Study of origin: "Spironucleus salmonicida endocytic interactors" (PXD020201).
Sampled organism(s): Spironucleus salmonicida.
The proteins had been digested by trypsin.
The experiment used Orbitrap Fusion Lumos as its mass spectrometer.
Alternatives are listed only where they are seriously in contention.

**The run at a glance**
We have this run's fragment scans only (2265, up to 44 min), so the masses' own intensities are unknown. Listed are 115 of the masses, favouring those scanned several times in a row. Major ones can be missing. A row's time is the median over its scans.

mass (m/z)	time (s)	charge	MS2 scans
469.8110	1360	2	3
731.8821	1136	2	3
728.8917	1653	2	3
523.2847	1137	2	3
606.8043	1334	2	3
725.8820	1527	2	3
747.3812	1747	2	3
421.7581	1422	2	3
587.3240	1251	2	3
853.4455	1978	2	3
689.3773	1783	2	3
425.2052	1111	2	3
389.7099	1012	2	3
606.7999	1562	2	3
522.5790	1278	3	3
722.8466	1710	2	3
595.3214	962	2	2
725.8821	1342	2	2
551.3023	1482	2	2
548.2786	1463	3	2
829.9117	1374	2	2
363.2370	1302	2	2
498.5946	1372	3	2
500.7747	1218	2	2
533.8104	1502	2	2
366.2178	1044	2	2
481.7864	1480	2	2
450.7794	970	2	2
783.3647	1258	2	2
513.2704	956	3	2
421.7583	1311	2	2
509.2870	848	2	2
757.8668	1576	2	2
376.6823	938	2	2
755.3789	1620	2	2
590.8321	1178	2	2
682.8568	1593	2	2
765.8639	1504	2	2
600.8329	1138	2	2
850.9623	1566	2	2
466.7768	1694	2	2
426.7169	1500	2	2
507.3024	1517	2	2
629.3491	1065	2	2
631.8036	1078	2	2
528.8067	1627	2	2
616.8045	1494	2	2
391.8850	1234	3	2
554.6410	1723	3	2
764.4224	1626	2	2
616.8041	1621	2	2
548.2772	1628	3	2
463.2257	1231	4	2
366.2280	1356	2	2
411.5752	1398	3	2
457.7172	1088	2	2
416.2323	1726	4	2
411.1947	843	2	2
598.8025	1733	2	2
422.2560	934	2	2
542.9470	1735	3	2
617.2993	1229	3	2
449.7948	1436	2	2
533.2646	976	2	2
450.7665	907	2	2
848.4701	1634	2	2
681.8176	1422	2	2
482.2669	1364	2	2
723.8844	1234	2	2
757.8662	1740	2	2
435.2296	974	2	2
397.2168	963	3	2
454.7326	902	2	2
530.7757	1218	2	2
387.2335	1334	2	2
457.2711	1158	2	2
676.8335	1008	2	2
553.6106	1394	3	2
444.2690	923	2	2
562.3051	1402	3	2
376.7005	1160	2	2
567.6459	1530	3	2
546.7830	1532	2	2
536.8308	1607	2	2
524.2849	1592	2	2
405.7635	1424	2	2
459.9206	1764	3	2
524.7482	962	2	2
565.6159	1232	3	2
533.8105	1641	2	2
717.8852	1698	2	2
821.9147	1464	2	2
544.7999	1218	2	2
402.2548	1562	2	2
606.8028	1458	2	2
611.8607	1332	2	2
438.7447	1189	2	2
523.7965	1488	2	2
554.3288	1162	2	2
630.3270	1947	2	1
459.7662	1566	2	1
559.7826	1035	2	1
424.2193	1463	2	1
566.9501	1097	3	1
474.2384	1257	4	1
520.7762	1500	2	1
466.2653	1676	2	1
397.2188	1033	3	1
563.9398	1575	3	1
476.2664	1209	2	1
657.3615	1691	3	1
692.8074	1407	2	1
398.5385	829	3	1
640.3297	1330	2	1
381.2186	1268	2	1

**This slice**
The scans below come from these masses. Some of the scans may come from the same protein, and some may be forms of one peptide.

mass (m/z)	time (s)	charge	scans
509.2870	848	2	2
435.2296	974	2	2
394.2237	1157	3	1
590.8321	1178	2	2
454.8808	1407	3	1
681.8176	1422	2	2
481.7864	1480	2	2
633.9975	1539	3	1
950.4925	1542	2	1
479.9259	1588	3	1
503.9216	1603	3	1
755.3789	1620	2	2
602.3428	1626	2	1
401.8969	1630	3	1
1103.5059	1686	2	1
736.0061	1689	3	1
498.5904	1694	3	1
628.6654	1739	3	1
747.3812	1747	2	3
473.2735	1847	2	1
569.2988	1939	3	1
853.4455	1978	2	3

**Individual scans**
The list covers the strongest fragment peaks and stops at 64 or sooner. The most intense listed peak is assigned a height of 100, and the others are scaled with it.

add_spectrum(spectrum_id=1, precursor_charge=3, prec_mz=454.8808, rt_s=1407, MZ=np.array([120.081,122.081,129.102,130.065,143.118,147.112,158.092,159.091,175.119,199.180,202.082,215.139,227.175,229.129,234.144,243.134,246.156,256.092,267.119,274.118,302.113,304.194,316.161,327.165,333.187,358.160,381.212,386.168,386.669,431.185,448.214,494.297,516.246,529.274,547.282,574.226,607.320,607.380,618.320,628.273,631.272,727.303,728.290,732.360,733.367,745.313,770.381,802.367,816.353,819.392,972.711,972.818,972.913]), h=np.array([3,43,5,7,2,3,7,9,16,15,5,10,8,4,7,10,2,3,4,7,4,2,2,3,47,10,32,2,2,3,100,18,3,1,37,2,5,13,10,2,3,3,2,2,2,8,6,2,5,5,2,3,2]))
Explained peaks: 448.214: y4 | 333.187: y3 | 547.282: y5 | 175.119: y1 | 618.320: y6 | 215.139: a2 | 358.160: b3 | 243.134: b2 | 159.091: W immonium | 745.313: b6 | 158.092: y1-NH3 | 274.118: internal WS | 202.082: internal SN | 816.353: b7 | 819.392: y8 | 229.129: y2-NH3 | 302.113: internal DW | 431.185: y4-NH3 | 727.303: b6-H2O | 631.272: b5 | 246.156: y2 | 728.290: b6-NH3 | 316.161: y3-NH3 | 802.367: y8-NH3 | 732.360: y7 | 529.274: y5-H2O
Putative IDs:
  LEDWSNAVDSAR (very high)

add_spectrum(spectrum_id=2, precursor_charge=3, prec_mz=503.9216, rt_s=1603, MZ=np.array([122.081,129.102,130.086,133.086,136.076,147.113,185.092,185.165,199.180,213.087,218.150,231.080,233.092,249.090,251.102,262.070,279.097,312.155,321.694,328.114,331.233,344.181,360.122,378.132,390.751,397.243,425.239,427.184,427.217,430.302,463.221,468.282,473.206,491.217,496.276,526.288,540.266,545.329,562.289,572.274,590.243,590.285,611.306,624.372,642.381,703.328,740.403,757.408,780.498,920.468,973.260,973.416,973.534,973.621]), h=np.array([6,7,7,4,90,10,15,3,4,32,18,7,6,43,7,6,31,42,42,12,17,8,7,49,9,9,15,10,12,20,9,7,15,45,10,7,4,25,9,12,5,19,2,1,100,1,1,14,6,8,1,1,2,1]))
Explained peaks: 642.381: y6 | 136.076: Y immonium | 378.132: b3 | 491.217: b4 | 249.090: b2 | 321.694: y6^2 | 312.155: internal PDV | 213.087: internal DP | 279.097: internal YD | 545.329: y5 | 430.302: y4 | 590.285: b5 | 218.150: y2 | 331.233: y3 | 425.239: internal PDVI | 185.092: b2-CH4SO | 473.206: b4-H2O | 757.408: y7 | 427.217: b4-CH4SO | 572.274: b5-H2O | 328.114: internal DPD | 496.276: internal PDVIA | 427.184: internal DPDV | 147.113: y1 | 562.289: a5 | 463.221: a4 | 920.468: y8 | 344.181: internal TEL | 360.122: b3-H2O | 526.288: b5-CH4SO | 251.102: internal YD-CO | 130.086: y1-NH3 | 231.080: b2-H2O | 129.102: y1-H2O | 624.372: y6-H2O
Putative IDs:
  M(+15.99)TELVYDPDVIAK (very high)

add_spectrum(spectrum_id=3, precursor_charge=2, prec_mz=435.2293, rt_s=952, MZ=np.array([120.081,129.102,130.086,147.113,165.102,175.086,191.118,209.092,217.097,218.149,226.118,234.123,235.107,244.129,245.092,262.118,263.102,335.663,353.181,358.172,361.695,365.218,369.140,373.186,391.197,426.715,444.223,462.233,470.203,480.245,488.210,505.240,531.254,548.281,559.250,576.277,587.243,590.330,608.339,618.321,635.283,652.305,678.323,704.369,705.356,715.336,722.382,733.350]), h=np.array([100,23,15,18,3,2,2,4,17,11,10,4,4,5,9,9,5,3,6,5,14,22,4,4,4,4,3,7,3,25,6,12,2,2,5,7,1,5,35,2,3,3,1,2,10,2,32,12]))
Explained peaks: 120.081: F immonium | 608.339: y5 | 722.382: y6 | 480.245: y4 | 129.102: y1-H2O | 365.218: y3 | 147.113: y1 | 130.086: y1-NH3 | 361.695: y6^2 | 505.240: b4 | 218.149: y2 | 705.356: y6-NH3 | 245.092: b2-NH3 | 262.118: b2 | 462.233: y4-H2O | 488.210: b4-NH3 | 353.181: y6-NH3^2 | 263.102: internal DF | 590.330: y5-H2O | 244.129: internal KD | 358.172: internal NKD | 426.715: prec-NH3^2 | 235.107: internal DF-CO | 373.186: b3-NH3 | 391.197: internal KDF | 234.123: a2 | 635.283: b5-NH3 | 652.305: b5 | 704.369: y6-H2O
Putative IDs:
  FNKDFAK (very high)

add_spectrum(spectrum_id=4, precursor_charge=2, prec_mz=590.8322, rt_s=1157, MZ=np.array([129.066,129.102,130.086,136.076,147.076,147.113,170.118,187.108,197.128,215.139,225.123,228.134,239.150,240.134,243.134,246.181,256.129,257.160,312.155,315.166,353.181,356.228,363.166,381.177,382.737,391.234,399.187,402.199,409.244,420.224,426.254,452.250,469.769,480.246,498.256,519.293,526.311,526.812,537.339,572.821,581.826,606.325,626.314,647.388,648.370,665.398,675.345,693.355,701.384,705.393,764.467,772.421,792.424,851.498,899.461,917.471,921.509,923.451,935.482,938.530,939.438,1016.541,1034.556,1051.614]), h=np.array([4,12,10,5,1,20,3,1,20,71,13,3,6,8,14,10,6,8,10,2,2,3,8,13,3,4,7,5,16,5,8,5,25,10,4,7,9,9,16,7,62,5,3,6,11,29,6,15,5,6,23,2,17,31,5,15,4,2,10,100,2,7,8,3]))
Explained peaks: 938.530: y8 | 215.139: a2 | 581.826: prec-H2O^2 | 851.498: y7 | 665.398: y5 | 469.769: y8^2 | 764.467: y6 | 147.113: y1 | 537.339: y4 | 409.244: y3 | 917.471: b8-H2O | 243.134: b2 | 225.123: b2-H2O | 129.102: y1-H2O | 648.370: y5-NH3 | 246.181: y2 | 312.155: b3-H2O | 130.086: y1-NH3 | 935.482: b8 | 526.812: y9^2 iso1 | 526.311: y9^2 | 257.160: internal QK | 1034.556: b9 | 426.254: y7^2 | 1016.541: b9-H2O | 399.187: b4-H2O | 519.293: internal VQKY | 136.076: Y immonium | 420.224: internal QKY | 402.199: internal SSVQ | 498.256: b5-H2O | 391.234: y3-H2O | 921.509: y8-NH3 | 228.134: internal VQ | 626.314: b6-H2O | 382.737: y6^2 | 1051.614: y9 | 356.228: internal VQK | 772.421: b7 | 315.166: internal SVQ | 187.108: internal SV
Putative IDs:
  ELSSVQKYVK (very high)

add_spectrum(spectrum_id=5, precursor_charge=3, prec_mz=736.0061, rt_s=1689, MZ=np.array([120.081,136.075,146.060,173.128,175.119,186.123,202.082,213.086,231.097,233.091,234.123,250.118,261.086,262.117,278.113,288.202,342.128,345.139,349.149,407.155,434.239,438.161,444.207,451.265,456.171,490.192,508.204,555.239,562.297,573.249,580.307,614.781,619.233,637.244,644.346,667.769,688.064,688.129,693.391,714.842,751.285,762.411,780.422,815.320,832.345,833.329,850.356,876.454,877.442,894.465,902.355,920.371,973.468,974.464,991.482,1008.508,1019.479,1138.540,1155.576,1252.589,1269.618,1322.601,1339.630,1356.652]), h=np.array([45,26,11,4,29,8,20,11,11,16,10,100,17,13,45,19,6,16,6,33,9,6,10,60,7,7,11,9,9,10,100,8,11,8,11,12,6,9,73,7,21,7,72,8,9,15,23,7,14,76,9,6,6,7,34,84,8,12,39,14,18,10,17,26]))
Explained peaks: 250.118: a2 | 580.307: y4 | 1008.508: y8 | 894.465: y7 | 693.391: y5 | 780.422: y6 | 451.265: y3 | 278.113: b2 | 120.081: F immonium | 1155.576: y9 | 991.482: y8-NH3 | 407.155: b3 | 175.119: y1 | 1356.652: y11 | 136.075: Y immonium | 850.356: b7 | 751.285: b6 | 202.082: internal SN | 288.202: y2 | 1269.618: y10 | 1339.630: y11-NH3 | 261.086: b2-NH3 | 345.139: internal TEN | 833.329: b7-NH3 | 877.442: y7-NH3 | 1252.589: y10-NH3 | 262.117: internal NF | 1138.540: y9-NH3 | 231.097: internal ET | 213.086: internal ET-H2O | 619.233: b5-H2O | 508.204: b4 | 234.123: internal NF-CO | 444.207: internal TENV | 434.239: y3-NH3 | 562.297: y4-H2O | 832.345: b7-H2O | 637.244: b5 | 876.454: y7-H2O | 762.411: y6-H2O | 490.192: b4-H2O | 349.149: internal SNF
Putative IDs:
  NYETENVSNFNNSIEYLR (very high)

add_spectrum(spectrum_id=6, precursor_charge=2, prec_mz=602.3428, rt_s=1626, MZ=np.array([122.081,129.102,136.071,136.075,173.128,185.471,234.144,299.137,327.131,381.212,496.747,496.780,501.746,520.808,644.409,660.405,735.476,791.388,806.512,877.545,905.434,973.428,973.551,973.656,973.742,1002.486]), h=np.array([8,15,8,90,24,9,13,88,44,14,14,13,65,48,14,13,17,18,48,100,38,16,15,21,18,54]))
Explained peaks: 877.545: y8 | 136.075: Y immonium | 299.137: a2 | 806.512: y7 | 520.808: y9^2 | 327.131: b2 | 735.476: y6 | 129.102: y1-H2O | 381.212: y3 | 234.144: y2
Putative IDs:
  YYAAKLLFSK (very high)

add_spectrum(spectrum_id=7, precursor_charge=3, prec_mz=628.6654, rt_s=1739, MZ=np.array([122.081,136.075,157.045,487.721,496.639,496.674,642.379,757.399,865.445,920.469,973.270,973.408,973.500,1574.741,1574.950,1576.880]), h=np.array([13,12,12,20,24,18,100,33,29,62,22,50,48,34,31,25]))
Compared with scan 2, this peptide measures about 374.23 Da heavier. The peaks in common include scan 2's y6, y7 and y8. Shifted by that mass: scan 2's b4 to 865.445 (b7 here).
Explained peaks: 642.379: y6 | 920.469: y8 | 757.399: y7 | 865.445: b7 | 136.075: Y immonium
Putative IDs:
  YVKMTELVYDPDVIAK (high)

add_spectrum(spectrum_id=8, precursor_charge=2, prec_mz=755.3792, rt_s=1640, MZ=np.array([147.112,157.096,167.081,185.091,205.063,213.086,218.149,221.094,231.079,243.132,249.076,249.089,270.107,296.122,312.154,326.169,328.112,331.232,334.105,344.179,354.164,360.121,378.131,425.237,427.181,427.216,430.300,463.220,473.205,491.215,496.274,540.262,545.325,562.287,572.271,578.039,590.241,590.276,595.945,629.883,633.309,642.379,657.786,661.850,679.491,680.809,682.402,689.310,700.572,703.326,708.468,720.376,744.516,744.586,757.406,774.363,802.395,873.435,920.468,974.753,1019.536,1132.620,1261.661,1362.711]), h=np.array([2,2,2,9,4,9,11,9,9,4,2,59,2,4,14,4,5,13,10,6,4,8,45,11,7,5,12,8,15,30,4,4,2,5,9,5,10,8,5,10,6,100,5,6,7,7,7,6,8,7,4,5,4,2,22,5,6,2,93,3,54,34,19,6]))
The same neutral mass as scan 2, in a different charge state. Recurring here: that scan's y1, y2, y3, y4, y5, y6, y7 and y8.
Explained peaks: 642.379: y6 | 920.468: y8 | 249.089: b2 | 1019.536: y9 | 378.131: b3 | 1132.620: y10 | 491.215: b4 | 757.406: y7 | 1261.661: y11 | 473.205: b4-H2O | 312.154: internal PDV | 331.232: y3 | 430.300: y4 | 218.149: y2 | 425.237: internal PDVI | 185.091: b2-CH4SO | 221.094: a2 | 231.079: b2-H2O | 213.086: internal DP | 572.271: b5-H2O | 360.121: b3-H2O | 463.220: a4 | 427.181: internal DPDV | 344.179: internal TEL | 1362.711: y12 | 427.216: b4-CH4SO | 328.112: internal DPD | 243.132: internal EL | 496.274: internal PDVIA | 326.169: internal TEL-H2O | 147.112: y1 | 545.325: y5
Putative IDs:
  M(+15.99)TELVYDPDVIAK (very high)

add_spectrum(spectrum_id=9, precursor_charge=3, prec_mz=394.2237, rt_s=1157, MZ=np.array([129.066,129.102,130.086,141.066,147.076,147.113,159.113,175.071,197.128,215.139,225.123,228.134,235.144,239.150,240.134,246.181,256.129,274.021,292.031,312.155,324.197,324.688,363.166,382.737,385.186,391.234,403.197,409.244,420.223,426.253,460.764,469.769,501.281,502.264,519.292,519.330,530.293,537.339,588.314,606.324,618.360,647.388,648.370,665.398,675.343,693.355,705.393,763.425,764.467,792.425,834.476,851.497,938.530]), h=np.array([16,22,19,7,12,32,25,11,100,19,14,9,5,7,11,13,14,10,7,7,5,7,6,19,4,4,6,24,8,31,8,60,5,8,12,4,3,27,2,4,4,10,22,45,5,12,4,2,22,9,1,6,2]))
The same neutral mass as scan 4, at another charge and at about the same time. Recurring here: scan 4's y4, y5, y6, y6^2, y7, y7^2, y8 and y8^2.
Explained peaks: 469.769: y8^2 | 665.398: y5 | 147.113: y1 | 426.253: y7^2 | 537.339: y4 | 409.244: y3 | 129.102: y1-H2O | 764.467: y6 | 648.370: y5-NH3 | 382.737: y6^2 | 215.139: a2 | 130.086: y1-NH3 | 225.123: b2-H2O | 246.181: y2 | 147.076: internal SS-CO | 519.292: internal VQKY | 175.071: internal SS | 228.134: internal VQ | 460.764: y8-H2O^2 | 420.223: internal QKY | 324.688: y5-NH3^2 | 312.155: b3-H2O | 851.497: y7 | 391.234: y3-H2O | 519.330: y4-H2O | 938.530: y8 | 834.476: y7-NH3
Putative IDs:
  ELSSVQKYVK (very high)

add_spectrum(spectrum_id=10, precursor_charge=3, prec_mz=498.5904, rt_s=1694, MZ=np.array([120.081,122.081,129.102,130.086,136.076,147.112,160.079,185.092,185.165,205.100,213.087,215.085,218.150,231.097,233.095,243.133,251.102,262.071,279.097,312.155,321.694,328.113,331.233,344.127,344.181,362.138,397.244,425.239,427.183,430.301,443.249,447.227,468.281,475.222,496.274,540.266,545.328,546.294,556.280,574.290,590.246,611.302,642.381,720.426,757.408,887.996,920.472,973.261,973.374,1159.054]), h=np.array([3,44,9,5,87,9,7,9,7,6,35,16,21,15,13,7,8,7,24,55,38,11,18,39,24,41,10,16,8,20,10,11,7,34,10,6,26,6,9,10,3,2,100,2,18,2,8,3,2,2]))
Compared with scan 2, this peptide measures about 15.99 Da lighter. Shared peaks include that scan's y2, y3, y4, y5, y6, y6^2, y7 and y8. Shifted by that mass: that scan's b2 to 233.095, b3 to 362.138, b4 to 475.222, b5 to 574.290.
Explained peaks: 642.381: y6 | 136.076: Y immonium | 312.155: internal PDV | 362.138: b3 | 344.127: b3-H2O | 321.694: y6^2 | 213.087: internal DP | 475.222: b4 | 545.328: y5 | 344.181: internal TEL | 279.097: internal YD | 218.150: y2 | 430.301: y4 | 757.408: y7 | 331.233: y3 | 215.085: b2-H2O | 425.239: internal PDVI | 231.097: internal TE | 233.095: b2 | 447.227: a4 | 328.113: internal DPD | 443.249: internal TELV | 496.274: internal PDVIA | 574.290: b5 | 147.112: y1 | 185.092: internal DP-CO | 556.280: b5-H2O | 129.102: y1-H2O | 920.472: y8 | 427.183: internal DPDV | 251.102: internal YD-CO | 243.133: internal EL | 546.294: a5 | 205.100: a2 | 130.086: y1-NH3
Putative IDs:
  MTELVYDPDVIAK (very high)

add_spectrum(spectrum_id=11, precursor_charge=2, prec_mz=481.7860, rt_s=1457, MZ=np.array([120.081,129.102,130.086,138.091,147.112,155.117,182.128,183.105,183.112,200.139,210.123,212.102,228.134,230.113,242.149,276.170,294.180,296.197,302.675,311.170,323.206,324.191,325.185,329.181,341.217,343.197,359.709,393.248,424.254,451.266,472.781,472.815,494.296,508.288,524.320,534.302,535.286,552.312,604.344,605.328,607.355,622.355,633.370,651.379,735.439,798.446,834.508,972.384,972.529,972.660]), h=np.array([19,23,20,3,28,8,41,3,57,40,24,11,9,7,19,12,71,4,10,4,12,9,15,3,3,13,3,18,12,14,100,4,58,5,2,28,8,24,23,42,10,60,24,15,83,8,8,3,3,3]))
Explained peaks: 472.781: prec-H2O^2 | 735.439: y6 | 294.180: y2 | 622.355: y5 | 494.296: y4 | 605.328: y5-NH3 | 200.139: a2 | 147.112: y1 | 552.312: b5-H2O | 210.123: b2-H2O | 604.344: y5-H2O | 129.102: y1-H2O | 130.086: y1-NH3 | 120.081: F immonium | 242.149: internal IQ | 393.248: y3 | 325.185: internal IQT-H2O | 651.379: b6-H2O | 451.266: b4-H2O | 343.197: internal IQT | 276.170: y2-H2O | 323.206: b3-H2O | 212.102: internal QT-H2O | 302.675: y5-H2O^2 | 324.191: b3-NH3 | 228.134: b2 | 798.446: b7-H2O | 834.508: y7 | 230.113: internal QT | 311.170: internal QTV-H2O | 359.709: y6-NH3^2 | 341.217: b3 | 329.181: internal QTV
Putative IDs:
  QVIQTVFK (very high)

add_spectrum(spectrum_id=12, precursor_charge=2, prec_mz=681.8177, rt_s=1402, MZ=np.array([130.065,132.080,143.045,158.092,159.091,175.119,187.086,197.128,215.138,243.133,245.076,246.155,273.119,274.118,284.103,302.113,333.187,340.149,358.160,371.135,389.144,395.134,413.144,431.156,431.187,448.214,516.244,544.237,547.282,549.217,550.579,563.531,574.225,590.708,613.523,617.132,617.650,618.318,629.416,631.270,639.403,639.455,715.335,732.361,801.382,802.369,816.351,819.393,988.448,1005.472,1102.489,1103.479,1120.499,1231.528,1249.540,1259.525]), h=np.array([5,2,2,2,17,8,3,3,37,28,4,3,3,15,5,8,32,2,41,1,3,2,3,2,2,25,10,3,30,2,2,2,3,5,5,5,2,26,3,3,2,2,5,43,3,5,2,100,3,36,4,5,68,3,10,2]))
The same neutral mass as scan 1, in a different charge state and at about the same time. The peaks in common include that scan's y1, y2, y3, y4, y5, y6, y7 and y8.
Explained peaks: 819.393: y8 | 1120.499: y10 | 732.361: y7 | 358.160: b3 | 215.138: a2 | 1005.472: y9 | 333.187: y3 | 547.282: y5 | 243.133: b2 | 618.318: y6 | 448.214: y4 | 159.091: W immonium | 274.118: internal WS | 1249.540: y11 | 516.244: a4 | 175.119: y1 | 302.113: internal DW | 715.335: y7-NH3 | 1103.479: y10-NH3 | 802.369: y8-NH3 | 245.076: internal ED | 1102.489: y10-H2O | 1231.528: y11-H2O | 246.155: y2 | 413.144: internal EDW-H2O | 544.237: b4 | 273.119: internal SNA | 988.448: y9-NH3 | 631.270: b5 | 801.382: y8-H2O | 389.144: internal DWS | 816.351: b7 | 340.149: b3-H2O | 431.187: y4-NH3 | 431.156: internal EDW | 158.092: y1-NH3 | 371.135: internal DWS-H2O
Putative IDs:
  LEDWSNAVDSAR (very high)

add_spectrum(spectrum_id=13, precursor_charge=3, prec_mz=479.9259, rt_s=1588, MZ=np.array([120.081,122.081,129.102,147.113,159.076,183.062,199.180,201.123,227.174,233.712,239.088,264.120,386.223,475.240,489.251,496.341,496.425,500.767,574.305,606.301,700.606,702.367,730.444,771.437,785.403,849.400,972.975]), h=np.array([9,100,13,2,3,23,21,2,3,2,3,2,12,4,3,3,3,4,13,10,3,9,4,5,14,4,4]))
Explained peaks: 199.180: a2 | 785.403: y6-CH4SO | 574.305: y4 | 606.301: y9^2 | 702.367: y5 | 120.081: F immonium | 849.400: y6 | 475.240: y3 | 227.174: b2 | 489.251: y7^2
Putative IDs:
  LLFSKM(+15.99)QVWNR (very high)

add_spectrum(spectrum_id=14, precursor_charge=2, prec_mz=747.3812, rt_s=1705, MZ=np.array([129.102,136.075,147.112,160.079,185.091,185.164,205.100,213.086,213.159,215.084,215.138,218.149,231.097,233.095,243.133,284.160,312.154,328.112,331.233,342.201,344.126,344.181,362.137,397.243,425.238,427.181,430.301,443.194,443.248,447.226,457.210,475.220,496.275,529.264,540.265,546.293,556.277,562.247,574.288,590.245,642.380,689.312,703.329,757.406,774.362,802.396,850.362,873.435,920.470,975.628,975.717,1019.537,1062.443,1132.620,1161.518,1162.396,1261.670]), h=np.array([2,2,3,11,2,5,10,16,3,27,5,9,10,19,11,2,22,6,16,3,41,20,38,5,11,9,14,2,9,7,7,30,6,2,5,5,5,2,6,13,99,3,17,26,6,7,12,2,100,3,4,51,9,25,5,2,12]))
The same neutral mass as scan 10, at another charge and at about the same time. Shared peaks include scan 10's b5, y1, y2, y3, y4, y6, y7 and y8.
Explained peaks: 920.470: y8 | 642.380: y6 | 1019.537: y9 | 344.126: b3-H2O | 362.137: b3 | 475.220: b4 | 215.084: b2-H2O | 757.406: y7 | 1132.620: y10 | 312.154: internal PDV | 344.181: internal TEL | 233.095: b2 | 331.233: y3 | 213.086: internal DP | 430.301: y4 | 1261.670: y11 | 425.238: internal PDVI | 243.133: internal EL | 231.097: internal TE | 205.100: a2 | 218.149: y2 | 427.181: internal DPDV | 443.248: internal TELV | 457.210: b4-H2O | 447.226: a4 | 574.288: b5 | 496.275: internal PDVIA | 328.112: internal DPD | 215.138: internal EL-CO | 546.293: a5 | 185.164: internal LV-CO | 556.277: b5-H2O | 342.201: internal ELV | 147.112: y1 | 213.159: internal LV | 185.091: internal DP-CO | 129.102: y1-H2O | 136.075: Y immonium
Putative IDs:
  MTELVYDPDVIAK (very high)

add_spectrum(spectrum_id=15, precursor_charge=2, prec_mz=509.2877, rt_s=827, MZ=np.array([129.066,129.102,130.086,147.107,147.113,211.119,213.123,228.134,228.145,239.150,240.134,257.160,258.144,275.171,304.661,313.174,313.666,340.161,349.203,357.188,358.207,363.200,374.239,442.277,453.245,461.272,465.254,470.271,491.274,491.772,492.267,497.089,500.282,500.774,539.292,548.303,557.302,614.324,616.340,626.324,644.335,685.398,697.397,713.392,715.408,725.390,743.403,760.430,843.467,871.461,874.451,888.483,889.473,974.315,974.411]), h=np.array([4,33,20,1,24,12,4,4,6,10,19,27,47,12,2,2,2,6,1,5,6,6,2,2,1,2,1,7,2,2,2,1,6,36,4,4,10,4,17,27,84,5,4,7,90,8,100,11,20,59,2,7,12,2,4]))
Explained peaks: 743.403: b7 | 715.408: a7 | 644.335: b6 | 871.461: b8 | 258.144: y2-NH3 | 500.774: prec-NH3^2 | 129.102: y1-H2O | 257.160: y2-H2O | 626.324: b6-H2O | 147.113: y1 | 843.467: a8 | 130.086: y1-NH3 | 616.340: a6 | 211.119: b2-NH3 | 275.171: y2 | 557.302: b5 | 725.390: b7-H2O | 470.271: b4 | 340.161: b3-NH3 | 228.145: b2 | 363.200: b7-H2O^2 | 500.282: prec-H2O^2 | 357.188: b3 | 539.292: b5-H2O | 548.303: y5 | 228.134: internal VQ | 374.239: y3 | 313.666: b6-H2O^2 | 442.277: a4 | 461.272: y4 | 453.245: b4-NH3 | 465.254: y8-NH3^2
Putative IDs:
  ARELSSVQK (very high)

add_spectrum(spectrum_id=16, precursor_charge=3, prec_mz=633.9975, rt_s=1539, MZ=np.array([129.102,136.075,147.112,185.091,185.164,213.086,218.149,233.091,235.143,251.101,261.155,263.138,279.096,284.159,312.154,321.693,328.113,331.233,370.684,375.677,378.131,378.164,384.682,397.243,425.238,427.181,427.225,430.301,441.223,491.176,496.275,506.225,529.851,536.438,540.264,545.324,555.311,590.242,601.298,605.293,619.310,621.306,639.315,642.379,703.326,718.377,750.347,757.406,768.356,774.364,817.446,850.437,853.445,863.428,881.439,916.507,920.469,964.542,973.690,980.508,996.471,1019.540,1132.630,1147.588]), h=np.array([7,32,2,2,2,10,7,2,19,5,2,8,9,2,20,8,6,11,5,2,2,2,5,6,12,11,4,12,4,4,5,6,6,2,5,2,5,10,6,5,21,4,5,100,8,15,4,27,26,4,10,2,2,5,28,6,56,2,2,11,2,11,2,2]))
Relative to scan 7, this peptide measures about 16.00 Da heavier. Shared peaks include that scan's y6, y7 and y8. Moved by the same mass: that scan's b7 to 881.439.
Explained peaks: 642.379: y6 | 920.469: y8 | 136.075: Y immonium | 881.439: b7 | 757.406: y7 | 768.356: b6 | 312.154: internal PDV | 235.143: a2 | 430.301: y4 | 425.238: internal PDVI | 427.181: internal DPDV | 980.508: b8 | 1019.540: y9 | 331.233: y3 | 213.086: internal DP | 817.446: b7-CH4SO | 279.096: internal YD | 263.138: b2 | 321.693: y6^2 | 218.149: y2 | 129.102: y1-H2O | 506.225: internal KM(+15.99)TE | 916.507: b8-CH4SO | 328.113: internal DPD | 496.275: internal PDVIA | 251.101: internal YD-CO | 863.428: b7-H2O | 639.315: b5 | 384.682: b6^2 | 621.306: b5-H2O | 750.347: b6-H2O | 441.223: b7^2 | 491.176: internal YDPD | 375.677: b6-H2O^2 | 378.164: internal VYD | 1132.630: y10 | 378.131: internal M(+15.99)TE | 545.324: y5 | 853.445: a7 | 147.112: y1 | 185.091: internal DP-CO
Putative IDs:
  YVKM(+15.99)TELVYDPDVIAK (very high)

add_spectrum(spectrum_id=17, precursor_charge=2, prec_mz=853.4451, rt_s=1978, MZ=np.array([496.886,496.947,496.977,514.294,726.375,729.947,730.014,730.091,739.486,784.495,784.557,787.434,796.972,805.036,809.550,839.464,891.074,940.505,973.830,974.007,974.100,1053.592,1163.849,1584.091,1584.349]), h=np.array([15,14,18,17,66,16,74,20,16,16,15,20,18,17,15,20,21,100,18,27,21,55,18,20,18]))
Explained peaks: 940.505: y8 | 726.375: y6 | 1053.592: y9 | 839.464: y7 | 514.294: y4
Putative IDs:
  TAGM(+15.99)YLITIPDELPR (high)

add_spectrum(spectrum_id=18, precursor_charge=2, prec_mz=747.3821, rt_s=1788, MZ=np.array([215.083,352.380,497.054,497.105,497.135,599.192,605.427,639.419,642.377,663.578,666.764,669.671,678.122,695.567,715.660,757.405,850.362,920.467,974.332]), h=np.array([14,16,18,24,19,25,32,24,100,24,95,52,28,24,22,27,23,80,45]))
Same neutral mass as scan 10, in a different charge state, but 2 min later. Recurring here: that scan's y6, y7 and y8.
Explained peaks: 642.377: y6 | 920.467: y8 | 757.405: y7 | 215.083: b2-H2O
Putative IDs:
  MTELVYDPDVIAK (high)

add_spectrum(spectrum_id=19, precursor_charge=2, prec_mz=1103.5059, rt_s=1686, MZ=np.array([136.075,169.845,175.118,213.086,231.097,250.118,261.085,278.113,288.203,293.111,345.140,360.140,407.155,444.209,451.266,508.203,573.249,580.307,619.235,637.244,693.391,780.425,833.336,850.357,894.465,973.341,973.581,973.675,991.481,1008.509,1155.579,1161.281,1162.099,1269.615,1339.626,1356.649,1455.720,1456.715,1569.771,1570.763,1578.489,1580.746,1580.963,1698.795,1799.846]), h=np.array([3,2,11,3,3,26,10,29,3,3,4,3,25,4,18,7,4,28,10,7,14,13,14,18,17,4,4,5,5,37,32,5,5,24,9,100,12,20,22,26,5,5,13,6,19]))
Same neutral mass as scan 5, at another charge and at about the same time. Recurring here: scan 5's y4, y5, y6, y7, y8, y9, y10 and y11.
Explained peaks: 1356.649: y11 | 1008.509: y8 | 1155.579: y9 | 278.113: b2 | 580.307: y4 | 250.118: a2 | 1570.763: y13 iso1 | 407.155: b3 | 1269.615: y10 | 1569.771: y13 | 1456.715: y12 iso1 | 1799.846: y15 | 850.357: b7 | 451.266: y3 | 894.465: y7 | 833.336: b7-NH3 | 693.391: y5 | 780.425: y6 | 1455.720: y12 | 175.118: y1 | 619.235: b5-H2O | 261.085: b2-NH3 | 1339.626: y11-NH3 | 508.203: b4 | 637.244: b5 | 1698.795: y14 | 991.481: y8-NH3 | 444.209: internal TENV | 345.140: internal TEN | 213.086: internal ET-H2O | 360.140: internal ETE | 231.097: internal ET | 288.203: y2 | 293.111: internal YE | 136.075: Y immonium
Putative IDs:
  NYETENVSNFNNSIEYLR (very high)

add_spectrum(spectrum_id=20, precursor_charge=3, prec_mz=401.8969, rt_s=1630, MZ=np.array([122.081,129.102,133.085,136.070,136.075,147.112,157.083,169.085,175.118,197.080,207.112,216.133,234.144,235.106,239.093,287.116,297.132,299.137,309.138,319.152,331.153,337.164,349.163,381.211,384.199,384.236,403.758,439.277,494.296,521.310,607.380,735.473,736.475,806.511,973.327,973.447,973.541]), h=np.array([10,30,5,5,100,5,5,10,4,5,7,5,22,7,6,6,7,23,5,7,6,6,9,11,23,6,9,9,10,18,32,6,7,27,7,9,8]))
Same neutral mass as scan 6, in a different charge state and at about the same time. Shared peaks include that scan's y2, y3, y6 and y7.
Explained peaks: 136.075: Y immonium | 607.380: y5 | 129.102: y1-H2O | 806.511: y7 | 299.137: a2 | 234.144: y2 | 381.211: y3 | 494.296: y4 | 439.277: y8^2 | 403.758: y7^2 | 235.106: internal YA | 207.112: internal YA-CO | 735.473: y6 | 147.112: y1 | 216.133: y2-H2O
Putative IDs:
  YYAAKLLFSK (very high)

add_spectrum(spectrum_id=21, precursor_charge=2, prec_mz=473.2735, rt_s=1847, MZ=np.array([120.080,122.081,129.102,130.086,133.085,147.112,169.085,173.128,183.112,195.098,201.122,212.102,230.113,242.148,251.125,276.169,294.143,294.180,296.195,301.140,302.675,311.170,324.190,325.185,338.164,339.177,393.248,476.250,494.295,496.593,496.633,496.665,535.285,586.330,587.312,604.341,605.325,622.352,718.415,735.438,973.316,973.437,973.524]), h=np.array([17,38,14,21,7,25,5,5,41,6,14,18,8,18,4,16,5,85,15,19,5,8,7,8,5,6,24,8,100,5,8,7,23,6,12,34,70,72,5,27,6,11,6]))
Relative to scan 11, the neutral mass is about 17.02 Da lighter. Recurring here: scan 11's y1, y2, y3, y4, y5 and y6. Moved by the same mass: that scan's b3 to 324.190.
Explained peaks: 494.295: y4 | 294.180: y2 | 622.352: y5 | 605.325: y5-NH3 | 183.112: a2 | 604.341: y5-H2O | 735.438: y6 | 147.112: y1 | 393.248: y3 | 535.285: b5-H2O | 130.086: y1-NH3 | 242.148: internal IQ | 212.102: internal QT-H2O | 120.080: F immonium | 276.169: y2-H2O | 296.195: a3 | 129.102: y1-H2O | 201.122: internal TV | 230.113: internal QT | 476.250: internal QTVF | 324.190: b3 | 173.128: internal TV-CO | 718.415: y6-NH3 | 302.675: y5-H2O^2
Putative IDs:
  (-17.03)-QVIQTVFK (very high)

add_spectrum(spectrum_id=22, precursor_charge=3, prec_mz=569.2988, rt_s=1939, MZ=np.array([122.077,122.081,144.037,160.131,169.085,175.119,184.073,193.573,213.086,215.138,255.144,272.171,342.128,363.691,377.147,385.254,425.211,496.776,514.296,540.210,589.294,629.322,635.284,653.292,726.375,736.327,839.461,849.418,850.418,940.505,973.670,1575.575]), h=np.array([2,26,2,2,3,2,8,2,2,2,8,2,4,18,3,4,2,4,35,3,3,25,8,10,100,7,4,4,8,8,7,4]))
The same neutral mass as scan 17, at another charge. Recurring here: scan 17's y4, y6, y7 and y8.
Explained peaks: 726.375: y6 | 514.296: y4 | 629.322: y5 | 363.691: y6^2 | 653.292: b6 | 635.284: b6-H2O | 940.505: y8 | 255.144: y2-NH3 | 385.254: y3 | 342.128: internal PDE | 839.461: y7 | 849.418: b8-H2O | 540.210: b5 | 589.294: b6-CH4SO | 377.147: b4 | 213.086: internal PD | 215.138: internal IT | 175.119: y1 | 272.171: y2
Putative IDs:
  TAGM(+15.99)YLITIPDELPR (very high)

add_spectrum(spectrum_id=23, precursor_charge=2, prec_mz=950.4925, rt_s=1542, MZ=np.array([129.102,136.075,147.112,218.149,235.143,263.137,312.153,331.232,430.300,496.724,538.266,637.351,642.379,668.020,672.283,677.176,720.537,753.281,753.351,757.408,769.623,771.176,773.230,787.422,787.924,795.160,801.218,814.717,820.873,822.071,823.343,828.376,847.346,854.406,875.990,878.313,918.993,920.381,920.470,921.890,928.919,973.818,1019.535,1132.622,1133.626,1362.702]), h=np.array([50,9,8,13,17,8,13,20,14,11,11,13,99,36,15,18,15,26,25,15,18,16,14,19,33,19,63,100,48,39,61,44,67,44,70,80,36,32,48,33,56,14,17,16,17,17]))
The same neutral mass as scan 16, at another charge and at about the same time. Shared peaks include scan 16's y2, y3, y4, y6, y7, y8, y9 and y10.
Explained peaks: 642.379: y6 | 129.102: y1-H2O | 920.470: y8 | 331.232: y3 | 1133.626: y10 iso1 | 235.143: a2 | 1019.535: y9 | 1362.702: y12 | 1132.622: y10 | 757.408: y7 | 430.300: y4 | 312.153: internal PDV | 218.149: y2 | 538.266: b4 | 136.075: Y immonium | 263.137: b2 | 147.112: y1
Putative IDs:
  YVKM(+15.99)TELVYDPDVIAK (very high)

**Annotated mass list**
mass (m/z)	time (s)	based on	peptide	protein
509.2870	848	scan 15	ARELSSVQK	Clathrin heavy chain (V6LQ88)
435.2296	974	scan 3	FNKDFAK	Clathrin heavy chain (V6LQ88)
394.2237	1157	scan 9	ELSSVQKYVK	Clathrin heavy chain (V6LQ88)
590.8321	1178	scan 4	ELSSVQKYVK	Clathrin heavy chain (V6LQ88)
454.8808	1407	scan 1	LEDWSNAVDSAR	Clathrin heavy chain (V6LQ88)
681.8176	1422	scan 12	LEDWSNAVDSAR	Clathrin heavy chain (V6LQ88)
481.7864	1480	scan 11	QVIQTVFK	Clathrin heavy chain (V6LQ88)
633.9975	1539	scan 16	YVKM(+15.99)TELVYDPDVIAK	Clathrin heavy chain (V6LQ88)
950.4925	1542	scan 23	YVKM(+15.99)TELVYDPDVIAK	Clathrin heavy chain (V6LQ88)
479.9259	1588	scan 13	LLFSKM(+15.99)QVWNR	Clathrin heavy chain (V6LQ88)
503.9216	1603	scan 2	M(+15.99)TELVYDPDVIAK	Clathrin heavy chain (V6LQ88)
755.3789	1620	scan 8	M(+15.99)TELVYDPDVIAK	Clathrin heavy chain (V6LQ88)
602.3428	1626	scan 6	YYAAKLLFSK	Clathrin heavy chain (V6LQ88)
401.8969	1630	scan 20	YYAAKLLFSK	Clathrin heavy chain (V6LQ88)
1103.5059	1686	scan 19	NYETENVSNFNNSIEYLR	Clathrin heavy chain (V6LQ88)
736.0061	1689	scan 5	NYETENVSNFNNSIEYLR	Clathrin heavy chain (V6LQ88)
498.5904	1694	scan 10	MTELVYDPDVIAK	Clathrin heavy chain (V6LQ88)
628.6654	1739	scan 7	YVKMTELVYDPDVIAK	Clathrin heavy chain (V6LQ88)
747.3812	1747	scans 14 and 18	MTELVYDPDVIAK	Clathrin heavy chain (V6LQ88)
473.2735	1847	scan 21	(-17.03)-QVIQTVFK	Clathrin heavy chain (V6LQ88)
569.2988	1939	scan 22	TAGM(+15.99)YLITIPDELPR	Clathrin heavy chain (V6LQ88)
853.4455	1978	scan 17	TAGM(+15.99)YLITIPDELPR	Clathrin heavy chain (V6LQ88)

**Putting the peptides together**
- Scans 1, 2, 3, 4, 5, 6, 7, 8, 9, 10, 11, 12, 13, 14, 15, 16, 17, 18, 19, 20, 21, 22 and 23: 11 peptides of Clathrin heavy chain (SS50377_14164, V6LQ88). These scans cover residues 1165-1189, 1291-1323, 1392-1407, 1415-1426 and 1452-1466 of its 1865 residues.